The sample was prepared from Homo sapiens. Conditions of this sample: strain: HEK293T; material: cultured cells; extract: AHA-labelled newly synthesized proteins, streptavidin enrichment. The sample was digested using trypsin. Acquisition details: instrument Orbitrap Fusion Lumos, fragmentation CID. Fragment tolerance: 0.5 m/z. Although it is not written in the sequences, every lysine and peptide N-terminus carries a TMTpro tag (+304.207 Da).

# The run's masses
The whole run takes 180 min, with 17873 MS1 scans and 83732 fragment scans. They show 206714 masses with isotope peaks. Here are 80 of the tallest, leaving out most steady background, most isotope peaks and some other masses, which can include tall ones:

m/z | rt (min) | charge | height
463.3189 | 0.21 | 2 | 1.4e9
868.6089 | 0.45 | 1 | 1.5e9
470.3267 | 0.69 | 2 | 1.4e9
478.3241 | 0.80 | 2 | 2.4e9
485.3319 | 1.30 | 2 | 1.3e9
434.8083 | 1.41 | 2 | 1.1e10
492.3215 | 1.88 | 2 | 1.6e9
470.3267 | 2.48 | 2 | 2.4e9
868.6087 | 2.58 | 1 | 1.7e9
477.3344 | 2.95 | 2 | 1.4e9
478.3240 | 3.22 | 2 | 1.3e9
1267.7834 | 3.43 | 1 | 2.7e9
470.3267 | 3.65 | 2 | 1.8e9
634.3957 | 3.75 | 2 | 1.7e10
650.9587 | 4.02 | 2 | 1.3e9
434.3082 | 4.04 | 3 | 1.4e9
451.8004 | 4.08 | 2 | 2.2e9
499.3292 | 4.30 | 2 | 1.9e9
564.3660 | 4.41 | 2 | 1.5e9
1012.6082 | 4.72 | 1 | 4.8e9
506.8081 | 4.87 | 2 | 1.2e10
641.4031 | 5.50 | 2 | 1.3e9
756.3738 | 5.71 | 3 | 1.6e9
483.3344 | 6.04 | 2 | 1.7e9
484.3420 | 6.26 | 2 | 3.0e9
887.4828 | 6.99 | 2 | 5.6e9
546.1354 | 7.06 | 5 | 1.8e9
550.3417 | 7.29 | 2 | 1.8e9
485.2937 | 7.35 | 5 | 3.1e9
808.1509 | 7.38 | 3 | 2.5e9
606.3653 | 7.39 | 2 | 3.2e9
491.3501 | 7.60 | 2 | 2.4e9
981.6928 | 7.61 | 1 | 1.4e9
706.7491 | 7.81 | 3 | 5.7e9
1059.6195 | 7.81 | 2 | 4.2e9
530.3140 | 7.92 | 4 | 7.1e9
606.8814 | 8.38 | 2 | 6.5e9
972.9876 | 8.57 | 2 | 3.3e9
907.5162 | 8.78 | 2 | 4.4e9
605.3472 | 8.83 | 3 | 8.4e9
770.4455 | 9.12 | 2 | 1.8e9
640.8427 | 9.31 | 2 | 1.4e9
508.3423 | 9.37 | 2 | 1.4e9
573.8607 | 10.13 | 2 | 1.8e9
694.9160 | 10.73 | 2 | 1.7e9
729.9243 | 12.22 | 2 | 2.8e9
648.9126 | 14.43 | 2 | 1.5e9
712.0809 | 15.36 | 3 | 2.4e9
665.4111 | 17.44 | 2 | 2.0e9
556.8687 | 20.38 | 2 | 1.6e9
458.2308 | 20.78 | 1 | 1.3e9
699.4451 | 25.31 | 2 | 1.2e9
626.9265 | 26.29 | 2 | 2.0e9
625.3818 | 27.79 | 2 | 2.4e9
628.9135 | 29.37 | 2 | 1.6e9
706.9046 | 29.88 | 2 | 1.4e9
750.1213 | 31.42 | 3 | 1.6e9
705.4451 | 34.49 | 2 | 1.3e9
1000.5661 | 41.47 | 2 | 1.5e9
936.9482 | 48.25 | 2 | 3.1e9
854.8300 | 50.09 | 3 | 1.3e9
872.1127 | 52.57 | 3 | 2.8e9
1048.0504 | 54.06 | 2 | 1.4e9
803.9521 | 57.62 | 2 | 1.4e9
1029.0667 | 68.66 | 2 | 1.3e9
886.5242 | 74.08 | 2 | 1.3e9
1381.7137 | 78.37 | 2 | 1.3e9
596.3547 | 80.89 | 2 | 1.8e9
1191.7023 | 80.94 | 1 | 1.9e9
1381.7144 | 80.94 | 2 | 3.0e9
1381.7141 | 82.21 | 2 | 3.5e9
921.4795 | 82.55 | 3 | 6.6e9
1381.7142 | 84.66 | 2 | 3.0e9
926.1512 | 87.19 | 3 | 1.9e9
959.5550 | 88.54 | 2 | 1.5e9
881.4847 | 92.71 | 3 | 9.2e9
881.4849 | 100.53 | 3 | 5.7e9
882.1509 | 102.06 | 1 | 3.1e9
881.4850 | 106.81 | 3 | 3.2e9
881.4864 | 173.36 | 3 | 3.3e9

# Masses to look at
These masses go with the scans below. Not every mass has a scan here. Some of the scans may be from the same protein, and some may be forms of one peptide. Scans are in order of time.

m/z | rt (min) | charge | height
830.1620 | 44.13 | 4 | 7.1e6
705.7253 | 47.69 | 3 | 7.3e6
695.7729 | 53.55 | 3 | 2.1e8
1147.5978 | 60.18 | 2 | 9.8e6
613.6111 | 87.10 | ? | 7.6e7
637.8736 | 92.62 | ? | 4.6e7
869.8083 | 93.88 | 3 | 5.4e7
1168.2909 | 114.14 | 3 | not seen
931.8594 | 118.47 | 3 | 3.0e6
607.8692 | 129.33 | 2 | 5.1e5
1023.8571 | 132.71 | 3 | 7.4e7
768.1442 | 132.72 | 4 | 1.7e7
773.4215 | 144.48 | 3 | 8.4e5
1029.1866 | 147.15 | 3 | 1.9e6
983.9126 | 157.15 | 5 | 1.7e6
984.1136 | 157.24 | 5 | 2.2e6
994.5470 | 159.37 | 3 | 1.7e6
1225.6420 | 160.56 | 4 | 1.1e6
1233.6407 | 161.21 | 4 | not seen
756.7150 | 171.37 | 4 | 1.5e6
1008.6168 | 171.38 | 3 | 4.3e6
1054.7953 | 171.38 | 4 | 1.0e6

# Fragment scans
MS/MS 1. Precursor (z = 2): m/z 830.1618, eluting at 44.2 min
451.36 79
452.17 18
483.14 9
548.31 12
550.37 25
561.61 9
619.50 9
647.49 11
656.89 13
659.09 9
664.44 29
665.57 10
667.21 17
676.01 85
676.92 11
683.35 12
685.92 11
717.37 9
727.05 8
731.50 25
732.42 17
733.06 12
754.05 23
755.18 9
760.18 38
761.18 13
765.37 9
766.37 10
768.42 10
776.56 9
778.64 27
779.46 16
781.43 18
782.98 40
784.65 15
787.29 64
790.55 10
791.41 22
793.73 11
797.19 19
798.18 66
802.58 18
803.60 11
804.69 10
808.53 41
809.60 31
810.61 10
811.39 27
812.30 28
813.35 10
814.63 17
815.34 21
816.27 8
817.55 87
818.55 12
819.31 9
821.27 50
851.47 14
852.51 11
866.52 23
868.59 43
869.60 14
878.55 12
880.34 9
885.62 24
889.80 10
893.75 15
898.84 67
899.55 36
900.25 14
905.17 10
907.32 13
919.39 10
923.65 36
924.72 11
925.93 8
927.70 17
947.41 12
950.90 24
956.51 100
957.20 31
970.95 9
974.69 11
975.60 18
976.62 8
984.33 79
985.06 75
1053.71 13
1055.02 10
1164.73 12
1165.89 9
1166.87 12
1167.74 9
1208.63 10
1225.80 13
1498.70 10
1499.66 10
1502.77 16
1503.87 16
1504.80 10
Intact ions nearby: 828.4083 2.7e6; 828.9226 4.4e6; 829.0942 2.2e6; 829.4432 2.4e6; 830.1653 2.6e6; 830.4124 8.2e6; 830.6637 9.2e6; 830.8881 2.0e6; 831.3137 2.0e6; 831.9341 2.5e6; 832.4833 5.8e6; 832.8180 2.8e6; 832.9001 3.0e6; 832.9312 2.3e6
Annotation: none
Ranked matches: no peptide assigned

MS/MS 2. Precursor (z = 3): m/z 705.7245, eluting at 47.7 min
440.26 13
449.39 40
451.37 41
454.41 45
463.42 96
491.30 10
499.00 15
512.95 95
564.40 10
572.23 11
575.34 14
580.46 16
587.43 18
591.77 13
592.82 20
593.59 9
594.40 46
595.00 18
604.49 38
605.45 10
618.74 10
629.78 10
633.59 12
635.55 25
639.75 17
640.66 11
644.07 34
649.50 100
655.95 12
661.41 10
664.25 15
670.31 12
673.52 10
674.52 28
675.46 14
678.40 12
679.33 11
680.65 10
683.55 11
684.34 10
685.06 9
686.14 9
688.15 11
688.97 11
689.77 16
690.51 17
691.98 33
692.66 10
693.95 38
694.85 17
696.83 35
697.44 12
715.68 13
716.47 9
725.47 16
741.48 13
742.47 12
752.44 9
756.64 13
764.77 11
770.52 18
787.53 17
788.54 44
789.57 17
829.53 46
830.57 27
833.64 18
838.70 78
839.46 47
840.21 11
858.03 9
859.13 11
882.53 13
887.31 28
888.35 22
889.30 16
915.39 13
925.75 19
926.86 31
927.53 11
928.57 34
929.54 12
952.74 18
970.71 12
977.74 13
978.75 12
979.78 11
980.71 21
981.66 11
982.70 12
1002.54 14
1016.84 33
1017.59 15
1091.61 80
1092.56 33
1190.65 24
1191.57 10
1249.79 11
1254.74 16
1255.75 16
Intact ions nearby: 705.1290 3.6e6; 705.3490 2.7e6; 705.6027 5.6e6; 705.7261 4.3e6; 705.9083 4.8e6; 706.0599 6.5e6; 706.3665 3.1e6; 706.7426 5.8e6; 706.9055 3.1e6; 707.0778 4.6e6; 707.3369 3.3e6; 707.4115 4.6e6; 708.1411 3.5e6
Annotation:
a1 or b5^2: 463.42
b1: 491.30
b6^2: 512.95
y5: 587.43
b7^2: 594.40
b2: 604.49
b2 isotope: 605.45
b8^2: 644.07
a3: 673.52
b9-18^2: 691.98
y6-18: 697.44
b4-18: 770.52
b4: 788.54
b4 isotope: 789.57
y7: 829.53
y7 isotope: 830.57
b12^2: 858.03
y8: 928.57
y8 isotope: 929.54
y9: 1091.61
y9 isotope: 1092.56
y10: 1190.65
y10 isotope: 1191.57
Ranked matches:
1) WLPSHVYVNQGEILR [99%]
Source protein: Prostate tumor-overexpressed gene 1 protein (PTOV1, Q86YD1)

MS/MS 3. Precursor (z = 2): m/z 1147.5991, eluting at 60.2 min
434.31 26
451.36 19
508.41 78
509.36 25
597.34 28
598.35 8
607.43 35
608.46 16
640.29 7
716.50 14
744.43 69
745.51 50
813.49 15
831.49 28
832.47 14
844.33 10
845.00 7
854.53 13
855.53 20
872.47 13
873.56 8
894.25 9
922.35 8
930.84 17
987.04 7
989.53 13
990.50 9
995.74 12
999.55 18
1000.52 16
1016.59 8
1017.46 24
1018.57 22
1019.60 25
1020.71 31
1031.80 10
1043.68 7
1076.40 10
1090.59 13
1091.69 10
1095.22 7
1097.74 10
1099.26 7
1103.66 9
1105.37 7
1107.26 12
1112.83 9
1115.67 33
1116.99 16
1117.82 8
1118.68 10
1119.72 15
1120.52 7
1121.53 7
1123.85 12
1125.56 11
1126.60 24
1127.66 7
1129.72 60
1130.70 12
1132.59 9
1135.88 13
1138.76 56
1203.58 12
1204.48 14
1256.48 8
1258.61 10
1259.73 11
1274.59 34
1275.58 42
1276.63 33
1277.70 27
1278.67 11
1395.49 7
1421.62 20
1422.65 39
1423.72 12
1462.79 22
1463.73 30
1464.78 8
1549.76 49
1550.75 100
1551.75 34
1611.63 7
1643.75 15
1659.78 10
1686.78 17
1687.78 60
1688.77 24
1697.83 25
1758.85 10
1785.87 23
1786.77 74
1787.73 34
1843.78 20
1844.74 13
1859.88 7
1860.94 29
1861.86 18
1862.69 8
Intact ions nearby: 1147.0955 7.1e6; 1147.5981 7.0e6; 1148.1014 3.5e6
Annotation:
b1: 434.31
y1: 451.36
y2: 508.41
y2 isotope: 509.36
b2: 597.34
b2 isotope: 598.35
y3: 607.43
y3 isotope: 608.46
a3: 716.50
b3 or y4: 744.43
b4-18: 813.49
b4: 831.49
b4 isotope: 832.47
y5-18: 854.53
y5-17: 855.53
y5: 872.47
y5 isotope: 873.56
a5: 989.53
b5-18: 999.55
b5: 1017.46
y6: 1019.60
y7: 1090.59
y7 isotope: 1091.69
b7: 1203.58
y9-17: 1259.73
b8: 1274.59
b9: 1421.62
y10: 1462.79
y11 or b10: 1549.76
b11: 1686.78
b12: 1785.87
y13: 1859.88
Ranked matches:
1) EYFSWEGAFQHVGK isolated at M+1 [99%]
Source protein: Elongation factor 1-gamma (EEF1G, P26641)

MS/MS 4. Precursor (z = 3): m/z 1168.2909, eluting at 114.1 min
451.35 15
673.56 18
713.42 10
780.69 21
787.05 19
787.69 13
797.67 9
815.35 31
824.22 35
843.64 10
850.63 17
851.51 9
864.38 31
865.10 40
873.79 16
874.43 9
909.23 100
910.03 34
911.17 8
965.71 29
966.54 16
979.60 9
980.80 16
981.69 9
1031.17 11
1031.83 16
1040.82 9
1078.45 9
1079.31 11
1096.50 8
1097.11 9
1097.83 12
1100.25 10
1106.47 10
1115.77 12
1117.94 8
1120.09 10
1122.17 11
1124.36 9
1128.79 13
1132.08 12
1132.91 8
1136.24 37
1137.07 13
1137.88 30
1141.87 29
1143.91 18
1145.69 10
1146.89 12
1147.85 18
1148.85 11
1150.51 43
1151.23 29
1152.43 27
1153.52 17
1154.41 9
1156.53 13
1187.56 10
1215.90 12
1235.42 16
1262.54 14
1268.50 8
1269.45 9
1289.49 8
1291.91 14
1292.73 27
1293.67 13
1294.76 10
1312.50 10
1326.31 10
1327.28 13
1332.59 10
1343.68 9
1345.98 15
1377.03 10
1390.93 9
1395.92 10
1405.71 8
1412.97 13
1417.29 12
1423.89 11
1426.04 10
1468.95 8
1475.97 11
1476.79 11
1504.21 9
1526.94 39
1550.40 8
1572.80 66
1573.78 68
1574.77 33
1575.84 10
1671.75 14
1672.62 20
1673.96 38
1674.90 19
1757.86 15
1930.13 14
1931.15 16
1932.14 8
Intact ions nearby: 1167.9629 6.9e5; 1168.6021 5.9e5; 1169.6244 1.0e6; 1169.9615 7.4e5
Annotation:
y1: 451.35
y3: 713.42
y9^2: 787.05
b9^2: 824.22
y10^2: 843.64
y4: 850.63
y4 isotope: 851.51
b10-18^2: 865.10
b10^2: 874.43
b11^2: 909.23
y5: 979.60
y15^2: 1079.31
y16^2: 1136.24
b16^2: 1262.54
y7: 1312.50
b17^2: 1327.28
b18^2: 1395.92
b20^2: 1526.94
y9: 1572.80
y9 isotope: 1573.78
Ranked matches:
1) KYSN[Deamidated]EDTLSVALPYFWEHFDK [70%]
2) KYSNEDTLSVALPYFWEHFDK isolated at M+1 [15%]
Source protein: Elongation factor 1-gamma (EEF1G, P26641)

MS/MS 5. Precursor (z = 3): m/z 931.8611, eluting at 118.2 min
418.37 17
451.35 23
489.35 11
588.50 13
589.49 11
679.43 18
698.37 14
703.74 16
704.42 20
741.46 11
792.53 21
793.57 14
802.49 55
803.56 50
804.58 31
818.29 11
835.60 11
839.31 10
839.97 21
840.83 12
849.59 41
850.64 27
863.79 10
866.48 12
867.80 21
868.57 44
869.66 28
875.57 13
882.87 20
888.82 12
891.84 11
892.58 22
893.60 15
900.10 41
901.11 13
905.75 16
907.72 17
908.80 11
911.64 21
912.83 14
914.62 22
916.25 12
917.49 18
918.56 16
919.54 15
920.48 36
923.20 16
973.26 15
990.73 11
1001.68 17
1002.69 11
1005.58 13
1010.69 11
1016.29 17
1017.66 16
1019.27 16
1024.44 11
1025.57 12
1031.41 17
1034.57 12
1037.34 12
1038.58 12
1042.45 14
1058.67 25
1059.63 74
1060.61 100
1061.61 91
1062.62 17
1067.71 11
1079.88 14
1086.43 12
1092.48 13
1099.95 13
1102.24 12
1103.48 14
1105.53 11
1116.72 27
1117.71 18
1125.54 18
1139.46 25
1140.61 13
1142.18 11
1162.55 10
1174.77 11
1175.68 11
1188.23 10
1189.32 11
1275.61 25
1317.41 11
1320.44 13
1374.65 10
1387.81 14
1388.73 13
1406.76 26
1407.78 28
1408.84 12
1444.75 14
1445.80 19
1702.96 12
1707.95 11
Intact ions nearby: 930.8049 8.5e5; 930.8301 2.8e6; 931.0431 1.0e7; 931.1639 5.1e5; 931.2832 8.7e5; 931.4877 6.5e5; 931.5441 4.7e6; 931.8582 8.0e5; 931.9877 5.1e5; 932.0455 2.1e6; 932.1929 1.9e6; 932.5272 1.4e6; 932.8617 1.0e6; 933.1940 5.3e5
Annotation:
b4: 679.43
y6: 698.37
b5: 792.53
b5 isotope: 793.57
b6: 849.59
b6 isotope: 850.64
y8: 868.57
y8 isotope: 869.66
y20^2: 973.26
y21^2: 1001.68
y10: 1038.58
b8: 1059.63
b9: 1116.72
b9 isotope: 1117.71
b12: 1387.81
b12 isotope: 1388.73
y14: 1406.76
y14 isotope: 1407.78
Ranked matches:
1) VFGALGPIGPSSPGLTLGGLAVSEHR [90%]
Source protein: Prostate tumor-overexpressed gene 1 protein (PTOV1, Q86YD1)

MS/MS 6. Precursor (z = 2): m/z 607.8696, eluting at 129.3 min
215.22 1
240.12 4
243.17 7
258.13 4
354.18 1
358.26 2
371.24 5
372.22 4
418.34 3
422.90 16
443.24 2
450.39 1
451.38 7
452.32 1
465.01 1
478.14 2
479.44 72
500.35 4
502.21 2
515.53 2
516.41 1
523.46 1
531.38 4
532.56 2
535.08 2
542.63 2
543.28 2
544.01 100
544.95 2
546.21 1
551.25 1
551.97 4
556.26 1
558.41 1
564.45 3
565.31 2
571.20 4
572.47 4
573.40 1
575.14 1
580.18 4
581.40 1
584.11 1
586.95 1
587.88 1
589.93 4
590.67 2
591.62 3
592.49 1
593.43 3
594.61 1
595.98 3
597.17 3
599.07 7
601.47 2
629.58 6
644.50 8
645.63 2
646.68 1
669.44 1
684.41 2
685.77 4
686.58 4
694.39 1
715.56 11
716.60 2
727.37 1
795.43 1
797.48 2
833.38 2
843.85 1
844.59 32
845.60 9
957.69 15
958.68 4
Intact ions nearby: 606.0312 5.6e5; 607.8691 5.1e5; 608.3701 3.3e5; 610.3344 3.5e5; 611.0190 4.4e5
Annotation:
b1: 418.34
y3: 443.24
y4: 500.35
b2: 531.38
b2 isotope: 532.56
y5: 571.20
parent-18^2: 599.07
b3: 644.50
b3 isotope: 645.63
b4: 715.56
b4 isotope: 716.60
Ranked matches:
1) LLLAGMHR [90%]
Source protein: GATOR2 complex protein MIOS (MIOS, Q9NXC5)

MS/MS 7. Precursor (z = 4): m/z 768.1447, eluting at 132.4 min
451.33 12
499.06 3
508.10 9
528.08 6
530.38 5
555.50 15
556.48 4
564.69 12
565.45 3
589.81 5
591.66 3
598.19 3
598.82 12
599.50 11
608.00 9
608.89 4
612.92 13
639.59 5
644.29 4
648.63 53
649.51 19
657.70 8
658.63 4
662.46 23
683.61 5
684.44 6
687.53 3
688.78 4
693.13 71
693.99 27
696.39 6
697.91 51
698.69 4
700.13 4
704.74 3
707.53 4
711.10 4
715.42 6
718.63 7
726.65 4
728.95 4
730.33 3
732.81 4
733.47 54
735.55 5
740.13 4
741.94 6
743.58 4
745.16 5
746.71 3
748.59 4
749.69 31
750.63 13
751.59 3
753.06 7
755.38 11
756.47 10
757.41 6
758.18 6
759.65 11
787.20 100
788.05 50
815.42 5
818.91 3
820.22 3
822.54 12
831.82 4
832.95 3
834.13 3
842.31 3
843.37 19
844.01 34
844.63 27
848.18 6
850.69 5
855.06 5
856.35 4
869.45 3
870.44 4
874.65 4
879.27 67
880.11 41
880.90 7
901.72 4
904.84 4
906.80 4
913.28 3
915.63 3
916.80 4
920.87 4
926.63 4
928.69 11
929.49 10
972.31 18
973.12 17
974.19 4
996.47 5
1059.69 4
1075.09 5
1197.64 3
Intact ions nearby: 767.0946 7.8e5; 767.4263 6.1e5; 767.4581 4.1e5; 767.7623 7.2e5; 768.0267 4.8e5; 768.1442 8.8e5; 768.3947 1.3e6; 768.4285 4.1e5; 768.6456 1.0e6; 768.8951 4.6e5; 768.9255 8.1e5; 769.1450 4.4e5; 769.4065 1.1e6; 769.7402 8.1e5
Annotation:
y1: 451.33
b2: 555.50
b2 isotope: 556.48
b8^2: 608.00
y13^3: 648.63
b10^2: 693.13
b11^2: 749.69
y9^2: 787.20
y10^2: 843.37
y11^2 or b13^2: 879.27
y12^2: 928.69
y13^2: 972.31
Ranked matches:
1) YSNEDTLSVALPYFWEHFDK [95%]
Source protein: Elongation factor 1-gamma (EEF1G, P26641)

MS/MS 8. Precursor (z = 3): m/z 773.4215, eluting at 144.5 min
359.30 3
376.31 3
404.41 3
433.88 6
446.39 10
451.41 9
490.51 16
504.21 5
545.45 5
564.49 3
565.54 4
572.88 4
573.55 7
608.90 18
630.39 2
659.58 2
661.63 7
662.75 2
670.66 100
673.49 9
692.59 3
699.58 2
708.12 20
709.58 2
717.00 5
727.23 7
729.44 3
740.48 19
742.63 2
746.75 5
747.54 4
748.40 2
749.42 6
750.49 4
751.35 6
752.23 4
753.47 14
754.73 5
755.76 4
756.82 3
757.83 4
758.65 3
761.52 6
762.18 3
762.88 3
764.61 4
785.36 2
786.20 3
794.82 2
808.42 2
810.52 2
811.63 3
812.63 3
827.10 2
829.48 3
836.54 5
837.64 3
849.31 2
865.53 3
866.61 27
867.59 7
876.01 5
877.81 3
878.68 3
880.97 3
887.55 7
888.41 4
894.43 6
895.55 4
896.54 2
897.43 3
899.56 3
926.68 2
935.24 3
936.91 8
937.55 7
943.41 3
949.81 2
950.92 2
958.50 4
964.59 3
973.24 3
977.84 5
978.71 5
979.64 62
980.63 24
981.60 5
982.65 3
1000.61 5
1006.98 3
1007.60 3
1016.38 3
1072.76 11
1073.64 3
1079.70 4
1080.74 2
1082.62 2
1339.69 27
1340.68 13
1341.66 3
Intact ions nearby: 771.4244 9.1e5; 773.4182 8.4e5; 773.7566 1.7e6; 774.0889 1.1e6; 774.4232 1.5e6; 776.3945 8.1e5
Annotation:
y3: 359.30
y4: 446.39
b6^2: 490.51
y5: 545.45
y12^2: 670.66
y7: 749.42
b4: 753.47
y8: 836.54
y8 isotope: 837.64
b5: 866.61
b5 isotope: 867.59
b14^2: 936.91
y9: 964.59
b6: 979.64
b17^2: 1072.76
y12: 1339.69
y12 isotope: 1340.68
Ranked matches:
1) IFMGLIPYDQSGFVSAIR [99%]
Source protein: Prostate tumor-overexpressed gene 1 protein (PTOV1, Q86YD1)

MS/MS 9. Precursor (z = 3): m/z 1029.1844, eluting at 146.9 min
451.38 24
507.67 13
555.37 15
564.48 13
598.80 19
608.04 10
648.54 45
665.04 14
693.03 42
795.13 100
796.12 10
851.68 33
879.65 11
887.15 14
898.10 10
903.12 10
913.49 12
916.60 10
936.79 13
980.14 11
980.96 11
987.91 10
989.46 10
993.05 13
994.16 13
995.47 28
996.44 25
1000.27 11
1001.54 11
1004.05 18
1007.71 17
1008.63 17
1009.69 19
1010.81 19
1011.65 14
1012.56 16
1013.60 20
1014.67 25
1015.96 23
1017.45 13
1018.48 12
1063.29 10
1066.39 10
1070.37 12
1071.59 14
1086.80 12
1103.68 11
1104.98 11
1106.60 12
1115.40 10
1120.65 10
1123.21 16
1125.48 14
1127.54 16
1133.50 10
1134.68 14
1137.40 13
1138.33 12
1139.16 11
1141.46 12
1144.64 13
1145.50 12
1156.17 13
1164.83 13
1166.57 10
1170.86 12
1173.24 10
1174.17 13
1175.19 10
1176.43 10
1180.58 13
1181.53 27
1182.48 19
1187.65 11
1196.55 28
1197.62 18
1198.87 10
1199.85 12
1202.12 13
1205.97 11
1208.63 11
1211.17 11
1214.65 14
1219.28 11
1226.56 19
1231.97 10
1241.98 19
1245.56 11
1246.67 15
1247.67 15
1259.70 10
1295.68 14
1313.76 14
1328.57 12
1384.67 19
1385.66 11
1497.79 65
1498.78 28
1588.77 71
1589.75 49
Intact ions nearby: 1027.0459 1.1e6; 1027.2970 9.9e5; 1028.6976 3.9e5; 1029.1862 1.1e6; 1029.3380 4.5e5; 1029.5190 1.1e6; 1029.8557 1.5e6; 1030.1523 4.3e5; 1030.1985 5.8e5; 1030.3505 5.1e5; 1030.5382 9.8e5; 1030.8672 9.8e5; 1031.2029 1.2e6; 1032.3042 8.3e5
Relative to scan 7, the neutral mass is about 15.98 Da heavier. Recurring here: that scan's b2, b10^2 and y1. Shifted by that mass, divided by the ion's charge: scan 7's y9^2 to 795.13, y10^2 to 851.68, y13^2 to 980.14.
Annotation:
y1: 451.38
b2: 555.37
b10^2: 693.03
y9^2: 795.13
y10^2: 851.68
b13^2: 879.65
y11^2: 887.15
b5: 913.49
y13^2: 980.14
y5: 995.47
b7: 1127.54
y16^2: 1144.64
y6: 1181.53
y6 isotope: 1182.48
b8-18: 1196.55
b8-18 isotope: 1197.62
b8: 1214.65
b9-18: 1295.68
y7: 1328.57
b10: 1384.67
b10 isotope: 1385.66
b11: 1497.79
b11 isotope: 1498.78
y9: 1588.77
y9 isotope: 1589.75
Ranked matches:
1) YSNEDTLSVALPYFWEH[Oxidation]FDK [65%]
2) another sequence or form [35%]
Source protein: Elongation factor 1-gamma (EEF1G, P26641), if the peptide is right

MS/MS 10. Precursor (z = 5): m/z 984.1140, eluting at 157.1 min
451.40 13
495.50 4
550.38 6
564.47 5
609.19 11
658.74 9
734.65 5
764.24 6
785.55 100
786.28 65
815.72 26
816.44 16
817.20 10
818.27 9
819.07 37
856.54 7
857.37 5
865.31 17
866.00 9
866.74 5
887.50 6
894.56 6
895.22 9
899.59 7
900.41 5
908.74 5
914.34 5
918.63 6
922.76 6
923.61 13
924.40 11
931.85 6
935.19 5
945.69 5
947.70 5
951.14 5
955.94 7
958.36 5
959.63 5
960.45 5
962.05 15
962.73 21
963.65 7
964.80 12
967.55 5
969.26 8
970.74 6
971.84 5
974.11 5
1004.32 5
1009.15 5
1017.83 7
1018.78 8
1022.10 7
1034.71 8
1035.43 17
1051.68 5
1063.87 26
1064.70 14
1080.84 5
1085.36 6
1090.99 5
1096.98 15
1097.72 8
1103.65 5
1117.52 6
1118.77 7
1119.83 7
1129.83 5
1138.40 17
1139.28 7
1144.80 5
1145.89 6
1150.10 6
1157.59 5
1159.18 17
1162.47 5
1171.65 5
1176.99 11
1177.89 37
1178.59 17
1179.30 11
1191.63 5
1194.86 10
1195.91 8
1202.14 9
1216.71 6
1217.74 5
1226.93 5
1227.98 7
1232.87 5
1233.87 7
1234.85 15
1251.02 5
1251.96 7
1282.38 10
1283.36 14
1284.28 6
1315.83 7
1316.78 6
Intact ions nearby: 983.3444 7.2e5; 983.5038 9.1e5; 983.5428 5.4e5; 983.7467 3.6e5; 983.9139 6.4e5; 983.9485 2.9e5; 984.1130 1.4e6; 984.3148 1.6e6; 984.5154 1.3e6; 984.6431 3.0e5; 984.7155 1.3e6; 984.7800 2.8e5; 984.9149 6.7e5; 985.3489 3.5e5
Annotation:
y1: 451.40
b7: 918.63
b9: 1117.52
b10: 1216.71
b10 isotope: 1217.74
b22^2: 1282.38
y20^2: 1283.36
b11: 1315.83
b11 isotope: 1316.78
Ranked matches:
1) GSTPEAAAQVVQWVSFADSDIVPPASTWVFPTLGIM[Oxidation]HHNK isolated at M+1 [35%]
2) GSTPEAAAQVVQWVSFADSDIVPPASTWVFPTLGIM[Oxidation]HHN[Deamidated]K [25%]
3) GSTPEAAAQVVQWVSFADSDIVPPASTWVFPTLGIMH[Oxidation]HNK isolated at M+1 [5%]
4) GSTPEAAAQVVQWVSFADSDIVPPASTWVFPTLGIMHH[Oxidation]NK isolated at M+1 [5%]
5) another sequence or form [30%]
Source protein: Elongation factor 1-gamma (EEF1G, P26641), if the peptide is right

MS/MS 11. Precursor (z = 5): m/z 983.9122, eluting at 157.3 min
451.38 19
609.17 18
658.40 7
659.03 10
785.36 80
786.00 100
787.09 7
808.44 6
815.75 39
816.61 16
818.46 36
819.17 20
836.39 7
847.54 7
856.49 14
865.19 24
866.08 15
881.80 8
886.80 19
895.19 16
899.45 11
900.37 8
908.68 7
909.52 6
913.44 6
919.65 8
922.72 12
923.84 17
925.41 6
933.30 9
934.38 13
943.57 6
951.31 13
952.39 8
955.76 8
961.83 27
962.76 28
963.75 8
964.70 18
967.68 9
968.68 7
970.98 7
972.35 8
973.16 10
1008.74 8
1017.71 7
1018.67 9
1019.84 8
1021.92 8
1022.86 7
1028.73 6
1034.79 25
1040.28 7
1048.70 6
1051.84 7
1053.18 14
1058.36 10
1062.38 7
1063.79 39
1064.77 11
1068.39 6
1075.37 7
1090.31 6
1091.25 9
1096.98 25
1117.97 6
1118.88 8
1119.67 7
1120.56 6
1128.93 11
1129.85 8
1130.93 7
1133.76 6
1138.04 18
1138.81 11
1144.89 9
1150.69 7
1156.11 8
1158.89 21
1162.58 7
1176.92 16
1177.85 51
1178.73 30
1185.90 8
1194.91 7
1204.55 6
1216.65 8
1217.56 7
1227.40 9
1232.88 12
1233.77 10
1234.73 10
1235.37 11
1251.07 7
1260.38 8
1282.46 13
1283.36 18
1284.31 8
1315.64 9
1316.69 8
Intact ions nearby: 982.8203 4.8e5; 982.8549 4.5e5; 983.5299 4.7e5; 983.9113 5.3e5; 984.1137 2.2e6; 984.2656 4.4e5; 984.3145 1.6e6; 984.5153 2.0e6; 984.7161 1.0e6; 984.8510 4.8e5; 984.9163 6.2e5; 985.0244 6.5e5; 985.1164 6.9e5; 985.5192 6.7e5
Annotation:
y1: 451.38
b13^2: 815.75
b6: 847.54
b10: 1216.65
b10 isotope: 1217.56
b21^2: 1232.88
b22^2: 1282.46
y20^2: 1283.36
b11: 1315.64
b11 isotope: 1316.69
Ranked matches:
1) GSTPEAAAQVVQWVSFADSDIVPPASTWVFPTLGIM[Oxidation]HHNK [90%]
Source protein: Elongation factor 1-gamma (EEF1G, P26641)

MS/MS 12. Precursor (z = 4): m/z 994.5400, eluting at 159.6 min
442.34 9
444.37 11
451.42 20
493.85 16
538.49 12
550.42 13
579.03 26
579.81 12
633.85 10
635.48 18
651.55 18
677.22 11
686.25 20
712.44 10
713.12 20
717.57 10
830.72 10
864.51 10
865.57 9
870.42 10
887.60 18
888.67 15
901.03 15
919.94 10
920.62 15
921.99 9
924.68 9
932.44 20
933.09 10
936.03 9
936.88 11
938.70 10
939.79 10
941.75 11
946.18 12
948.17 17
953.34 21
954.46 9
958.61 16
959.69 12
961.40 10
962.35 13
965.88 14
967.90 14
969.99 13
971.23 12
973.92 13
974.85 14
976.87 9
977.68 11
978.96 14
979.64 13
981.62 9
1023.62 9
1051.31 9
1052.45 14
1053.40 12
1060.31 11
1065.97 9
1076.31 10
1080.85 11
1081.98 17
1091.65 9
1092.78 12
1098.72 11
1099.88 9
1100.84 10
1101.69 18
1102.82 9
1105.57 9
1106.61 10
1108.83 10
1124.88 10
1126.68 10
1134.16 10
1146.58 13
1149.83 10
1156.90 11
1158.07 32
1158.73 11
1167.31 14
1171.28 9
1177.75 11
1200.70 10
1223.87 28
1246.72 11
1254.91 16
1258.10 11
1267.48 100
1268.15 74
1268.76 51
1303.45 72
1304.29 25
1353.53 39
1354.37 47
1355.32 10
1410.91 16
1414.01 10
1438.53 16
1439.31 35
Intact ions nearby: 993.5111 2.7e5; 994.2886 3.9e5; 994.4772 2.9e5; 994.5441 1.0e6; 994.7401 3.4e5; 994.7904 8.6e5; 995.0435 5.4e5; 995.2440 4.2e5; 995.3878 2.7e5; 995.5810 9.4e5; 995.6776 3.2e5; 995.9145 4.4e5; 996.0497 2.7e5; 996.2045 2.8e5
Annotation:
b4: 717.57
b6: 887.60
y19^2: 1023.62
y23^2: 1267.48
y25^2: 1353.53
y27^2: 1438.53
Ranked matches:
1) QLGNLGVLGITAPVQYGGSGLGYLEHVLVMEEISR isolated at M+1 [50%]
2) QLGNLGVLGITAPVQ[Deamidated]YGGSGLGYLEHVLVMEEISR [5%]
3) another sequence or form [45%]
Source protein: Isovaleryl-CoA dehydrogenase, mitochondrial (IVD, P26440), if the peptide is right

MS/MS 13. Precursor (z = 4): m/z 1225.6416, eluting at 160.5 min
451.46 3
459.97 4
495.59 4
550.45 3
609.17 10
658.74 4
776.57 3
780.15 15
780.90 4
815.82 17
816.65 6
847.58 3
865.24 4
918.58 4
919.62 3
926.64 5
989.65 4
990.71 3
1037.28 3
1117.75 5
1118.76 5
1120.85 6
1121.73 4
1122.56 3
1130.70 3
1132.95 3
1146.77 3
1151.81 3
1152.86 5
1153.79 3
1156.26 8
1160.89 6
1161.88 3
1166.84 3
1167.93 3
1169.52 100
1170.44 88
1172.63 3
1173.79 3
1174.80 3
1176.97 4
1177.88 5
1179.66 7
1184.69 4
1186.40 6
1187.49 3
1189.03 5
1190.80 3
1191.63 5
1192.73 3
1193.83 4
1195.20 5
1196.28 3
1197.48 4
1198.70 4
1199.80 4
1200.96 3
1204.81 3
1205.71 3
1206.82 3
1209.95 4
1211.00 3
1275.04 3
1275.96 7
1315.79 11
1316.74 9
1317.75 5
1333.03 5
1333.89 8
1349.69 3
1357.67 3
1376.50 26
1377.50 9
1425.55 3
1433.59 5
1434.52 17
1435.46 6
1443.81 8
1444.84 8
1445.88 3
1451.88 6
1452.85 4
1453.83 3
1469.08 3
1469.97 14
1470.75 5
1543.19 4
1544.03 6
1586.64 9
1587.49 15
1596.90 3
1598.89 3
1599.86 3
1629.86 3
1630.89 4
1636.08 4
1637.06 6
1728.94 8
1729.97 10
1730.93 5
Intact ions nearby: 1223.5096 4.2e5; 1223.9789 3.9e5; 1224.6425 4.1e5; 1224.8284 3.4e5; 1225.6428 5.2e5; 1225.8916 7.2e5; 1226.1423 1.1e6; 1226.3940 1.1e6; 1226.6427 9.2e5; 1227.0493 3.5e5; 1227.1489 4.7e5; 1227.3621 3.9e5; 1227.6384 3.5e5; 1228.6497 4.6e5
Compared with scan 11, this peptide measures about 15.99 Da lighter. Recurring here: that scan's b6, b11, b13^2 and y1.
Annotation:
y1: 451.46
b3: 550.45
b10^2: 609.17
b5: 776.57
b13^2: 815.82
b6: 847.58
b7: 918.58
b7 isotope: 919.62
b8: 989.65
b8 isotope: 990.71
b9: 1117.75
b9 isotope: 1118.76
y18^2: 1169.52
b11: 1315.79
b11 isotope: 1316.74
y22^2: 1376.50
b12: 1443.81
b12 isotope: 1444.84
y10: 1451.88
y10 isotope: 1452.85
y26^2: 1586.64
y11: 1598.89
y11 isotope: 1599.86
b13: 1629.86
b13 isotope: 1630.89
y27^2: 1636.08
Ranked matches:
1) GSTPEAAAQVVQWVSFADSDIVPPASTWVFPTLGIMHHNK [99%]
Source protein: Elongation factor 1-gamma (EEF1G, P26641)

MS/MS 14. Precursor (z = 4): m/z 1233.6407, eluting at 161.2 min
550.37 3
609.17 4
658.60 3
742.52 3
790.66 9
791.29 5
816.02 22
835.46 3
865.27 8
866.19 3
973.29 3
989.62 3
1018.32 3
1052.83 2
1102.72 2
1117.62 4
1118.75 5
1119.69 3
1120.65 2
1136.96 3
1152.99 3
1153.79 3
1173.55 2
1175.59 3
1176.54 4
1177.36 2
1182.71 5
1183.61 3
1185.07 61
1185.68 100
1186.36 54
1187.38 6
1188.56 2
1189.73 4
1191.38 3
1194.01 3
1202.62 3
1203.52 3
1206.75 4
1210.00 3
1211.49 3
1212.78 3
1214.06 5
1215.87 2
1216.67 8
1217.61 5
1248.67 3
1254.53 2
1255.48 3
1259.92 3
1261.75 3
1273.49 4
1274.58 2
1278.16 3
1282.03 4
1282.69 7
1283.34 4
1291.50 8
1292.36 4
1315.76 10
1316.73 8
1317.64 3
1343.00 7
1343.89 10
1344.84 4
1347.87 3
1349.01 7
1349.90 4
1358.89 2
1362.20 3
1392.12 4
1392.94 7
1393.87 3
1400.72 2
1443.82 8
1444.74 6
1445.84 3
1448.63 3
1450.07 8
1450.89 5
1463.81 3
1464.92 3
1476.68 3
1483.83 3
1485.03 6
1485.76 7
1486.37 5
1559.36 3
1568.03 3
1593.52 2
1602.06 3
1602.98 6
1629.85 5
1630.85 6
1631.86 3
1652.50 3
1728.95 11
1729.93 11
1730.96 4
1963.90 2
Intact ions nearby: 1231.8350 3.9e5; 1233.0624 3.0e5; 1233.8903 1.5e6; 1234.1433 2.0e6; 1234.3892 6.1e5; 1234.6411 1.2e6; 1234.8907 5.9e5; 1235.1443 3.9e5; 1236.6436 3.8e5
Annotation:
b3: 550.37
y11^2: 816.02
b8: 989.62
b9: 1117.62
y18^2: 1185.07
b10: 1216.67
b10 isotope: 1217.61
b11: 1315.76
b11 isotope: 1316.73
b12: 1443.82
b12 isotope: 1444.74
y10: 1483.83
b13: 1629.85
y11: 1630.85
y11 isotope: 1631.86
b14: 1728.95
y12: 1729.93
y12 isotope: 1730.96
Ranked matches:
1) GSTPEAAAQVVQWVSFADSDIVPPASTWVFPTLGIM[Oxidation]H[Oxidation]HNK [30%]
2) GSTPEAAAQVVQWVSFADSDIVPPASTWVFPTLGIM[Oxidation]HH[Oxidation]NK [30%]
3) GSTPEAAAQVVQWVSFADSDIVPPASTWVFPTLGIMH[Oxidation]H[Oxidation]NK [10%]
4) another sequence or form [30%]
Source protein: Elongation factor 1-gamma (EEF1G, P26641), if the peptide is right

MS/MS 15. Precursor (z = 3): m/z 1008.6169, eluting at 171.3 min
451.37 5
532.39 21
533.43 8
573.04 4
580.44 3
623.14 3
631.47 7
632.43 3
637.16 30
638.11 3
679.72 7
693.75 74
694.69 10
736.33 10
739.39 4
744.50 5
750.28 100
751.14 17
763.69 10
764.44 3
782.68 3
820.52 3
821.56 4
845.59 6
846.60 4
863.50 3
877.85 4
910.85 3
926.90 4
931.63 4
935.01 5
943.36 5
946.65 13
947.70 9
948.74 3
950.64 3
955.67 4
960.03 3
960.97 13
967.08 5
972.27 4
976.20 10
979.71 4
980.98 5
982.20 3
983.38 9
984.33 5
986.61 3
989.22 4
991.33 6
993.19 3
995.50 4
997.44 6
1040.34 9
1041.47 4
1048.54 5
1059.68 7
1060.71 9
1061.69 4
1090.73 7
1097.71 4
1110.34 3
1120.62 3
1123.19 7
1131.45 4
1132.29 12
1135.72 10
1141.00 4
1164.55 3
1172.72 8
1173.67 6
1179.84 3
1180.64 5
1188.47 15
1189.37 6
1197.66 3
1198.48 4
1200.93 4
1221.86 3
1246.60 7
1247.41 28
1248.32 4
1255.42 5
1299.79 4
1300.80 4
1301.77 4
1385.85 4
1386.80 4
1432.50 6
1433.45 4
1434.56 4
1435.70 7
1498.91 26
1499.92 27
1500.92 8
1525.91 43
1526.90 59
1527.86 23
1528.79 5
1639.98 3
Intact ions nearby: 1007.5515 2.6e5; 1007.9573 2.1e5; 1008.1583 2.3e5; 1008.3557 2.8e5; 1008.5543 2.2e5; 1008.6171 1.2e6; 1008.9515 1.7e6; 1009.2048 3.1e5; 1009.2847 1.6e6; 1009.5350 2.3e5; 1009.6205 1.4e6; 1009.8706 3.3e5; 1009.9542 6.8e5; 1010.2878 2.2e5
Annotation:
y4: 532.39
y4 isotope: 533.43
y5: 631.47
y5 isotope: 632.43
b5^2: 637.16
b6^2: 693.75
y6: 744.50
b7^2: 750.28
y13^2: 763.69
y7: 845.59
y8: 946.65
y8 isotope: 947.70
b11^2: 983.38
y9: 1059.68
y10: 1172.72
y10 isotope: 1173.67
b15-18^2: 1188.47
b6: 1385.85
b7: 1498.91
b7 isotope: 1499.92
y13: 1525.91
Ranked matches:
1) KLYMQLIPQQLLTTLVPLFR [99%]
Source protein: Prostate tumor-overexpressed gene 1 protein (PTOV1, Q86YD1)

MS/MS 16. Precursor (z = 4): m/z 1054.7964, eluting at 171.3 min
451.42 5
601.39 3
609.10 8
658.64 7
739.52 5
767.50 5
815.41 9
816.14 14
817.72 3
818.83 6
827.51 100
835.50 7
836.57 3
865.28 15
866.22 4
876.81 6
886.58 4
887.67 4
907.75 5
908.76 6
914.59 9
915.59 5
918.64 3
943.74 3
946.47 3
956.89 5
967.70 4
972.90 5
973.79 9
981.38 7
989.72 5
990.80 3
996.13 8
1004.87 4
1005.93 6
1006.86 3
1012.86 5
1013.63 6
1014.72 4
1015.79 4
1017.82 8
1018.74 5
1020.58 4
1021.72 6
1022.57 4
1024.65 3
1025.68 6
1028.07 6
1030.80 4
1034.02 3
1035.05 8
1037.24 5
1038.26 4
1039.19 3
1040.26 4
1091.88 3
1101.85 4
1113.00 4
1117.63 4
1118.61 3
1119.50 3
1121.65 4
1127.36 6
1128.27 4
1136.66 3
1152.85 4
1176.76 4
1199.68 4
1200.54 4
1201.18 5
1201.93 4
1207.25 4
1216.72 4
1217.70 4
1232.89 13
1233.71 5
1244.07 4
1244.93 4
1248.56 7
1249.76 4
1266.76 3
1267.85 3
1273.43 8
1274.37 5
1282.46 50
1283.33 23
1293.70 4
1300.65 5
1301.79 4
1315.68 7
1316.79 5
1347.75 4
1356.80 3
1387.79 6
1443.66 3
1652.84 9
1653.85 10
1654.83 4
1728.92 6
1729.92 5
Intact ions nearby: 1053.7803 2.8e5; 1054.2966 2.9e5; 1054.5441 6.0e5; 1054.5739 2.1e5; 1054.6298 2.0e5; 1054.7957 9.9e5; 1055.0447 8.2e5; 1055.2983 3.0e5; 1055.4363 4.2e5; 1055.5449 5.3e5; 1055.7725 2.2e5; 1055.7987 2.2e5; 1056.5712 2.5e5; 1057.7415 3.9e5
Compared with scan 13, the neutral mass is about 683.38 Da lighter. Recurring here: that scan's b9, b11, b12 and b13^2. Shifted by that mass, divided by the ion's charge: that scan's y18^2 to 827.51 (y15^2 here).
Annotation:
b13^2: 815.41
y15^2: 827.51
b14^2: 865.28
b9: 1117.63
b9 isotope: 1118.61
y10: 1200.54
y22^2: 1201.18
b10: 1216.72
b10 isotope: 1217.70
b21^2: 1232.89
b22-18^2: 1273.43
b22^2: 1282.46
b11: 1315.68
b11 isotope: 1316.79
b12: 1443.66
b14: 1728.92
b14 isotope: 1729.92
Ranked matches:
1) GSTPEAAAQVVQWVSFADSDIVPPASTWVFPTLGIMH [99%]
Source protein: Elongation factor 1-gamma (EEF1G, P26641)

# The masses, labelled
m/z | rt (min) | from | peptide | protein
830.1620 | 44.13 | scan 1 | no label | -
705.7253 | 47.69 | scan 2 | WLPSHVYVNQGEILR | PTOV1
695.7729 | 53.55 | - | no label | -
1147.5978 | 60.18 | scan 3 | EYFSWEGAFQHVGK isolated at M+1 | EEF1G
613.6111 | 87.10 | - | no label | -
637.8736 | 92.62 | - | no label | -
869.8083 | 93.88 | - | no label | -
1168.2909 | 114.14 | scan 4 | KYSN[Deamidated]EDTLSVALPYFWEHFDK (uncertain) | EEF1G
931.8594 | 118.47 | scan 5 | VFGALGPIGPSSPGLTLGGLAVSEHR | PTOV1
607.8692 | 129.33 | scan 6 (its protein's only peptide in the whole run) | LLLAGMHR | MIOS (rests on one peptide)
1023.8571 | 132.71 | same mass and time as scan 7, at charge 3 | YSNEDTLSVALPYFWEHFDK | EEF1G
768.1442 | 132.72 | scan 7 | YSNEDTLSVALPYFWEHFDK | EEF1G
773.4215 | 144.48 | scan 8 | IFMGLIPYDQSGFVSAIR | PTOV1
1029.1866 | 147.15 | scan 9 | YSNEDTLSVALPYFWEH[Oxidation]FDK (uncertain) | EEF1G, if the peptide is right
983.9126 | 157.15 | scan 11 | GSTPEAAAQVVQWVSFADSDIVPPASTWVFPTLGIM[Oxidation]HHNK | EEF1G
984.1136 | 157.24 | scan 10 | GSTPEAAAQVVQWVSFADSDIVPPASTWVFPTLGIM[Oxidation]HHNK isolated at M+1 (only a guess) | EEF1G, if the peptide is right
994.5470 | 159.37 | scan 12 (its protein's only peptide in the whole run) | QLGNLGVLGITAPVQYGGSGLGYLEHVLVMEEISR isolated at M+1 (uncertain) | IVD, if the peptide is right (rests on one peptide)
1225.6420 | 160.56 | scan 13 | GSTPEAAAQVVQWVSFADSDIVPPASTWVFPTLGIMHHNK | EEF1G
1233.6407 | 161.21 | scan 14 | GSTPEAAAQVVQWVSFADSDIVPPASTWVFPTLGIM[Oxidation]H[Oxidation]HNK (only a guess) | EEF1G, if the peptide is right
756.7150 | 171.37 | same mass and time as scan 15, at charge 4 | KLYMQLIPQQLLTTLVPLFR | PTOV1
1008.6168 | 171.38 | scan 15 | KLYMQLIPQQLLTTLVPLFR | PTOV1
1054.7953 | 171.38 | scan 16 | GSTPEAAAQVVQWVSFADSDIVPPASTWVFPTLGIMH | EEF1G

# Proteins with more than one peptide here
- Scans 2, 5, 8 and 15: 4 peptides of Prostate tumor-overexpressed gene 1 protein (PTOV1, Q86YD1). These scans cover residues 62-87, 213-230, 280-294 and 301-320 of its 416 residues.
- Scans 3, 4, 7, 11, 13 and 16: 5 peptides of Elongation factor 1-gamma (EEF1G, P26641). These scans cover residues 86-125, 296-316 and 415-428 of its 437 residues. Scans 9, 10 and 14 may belong here too.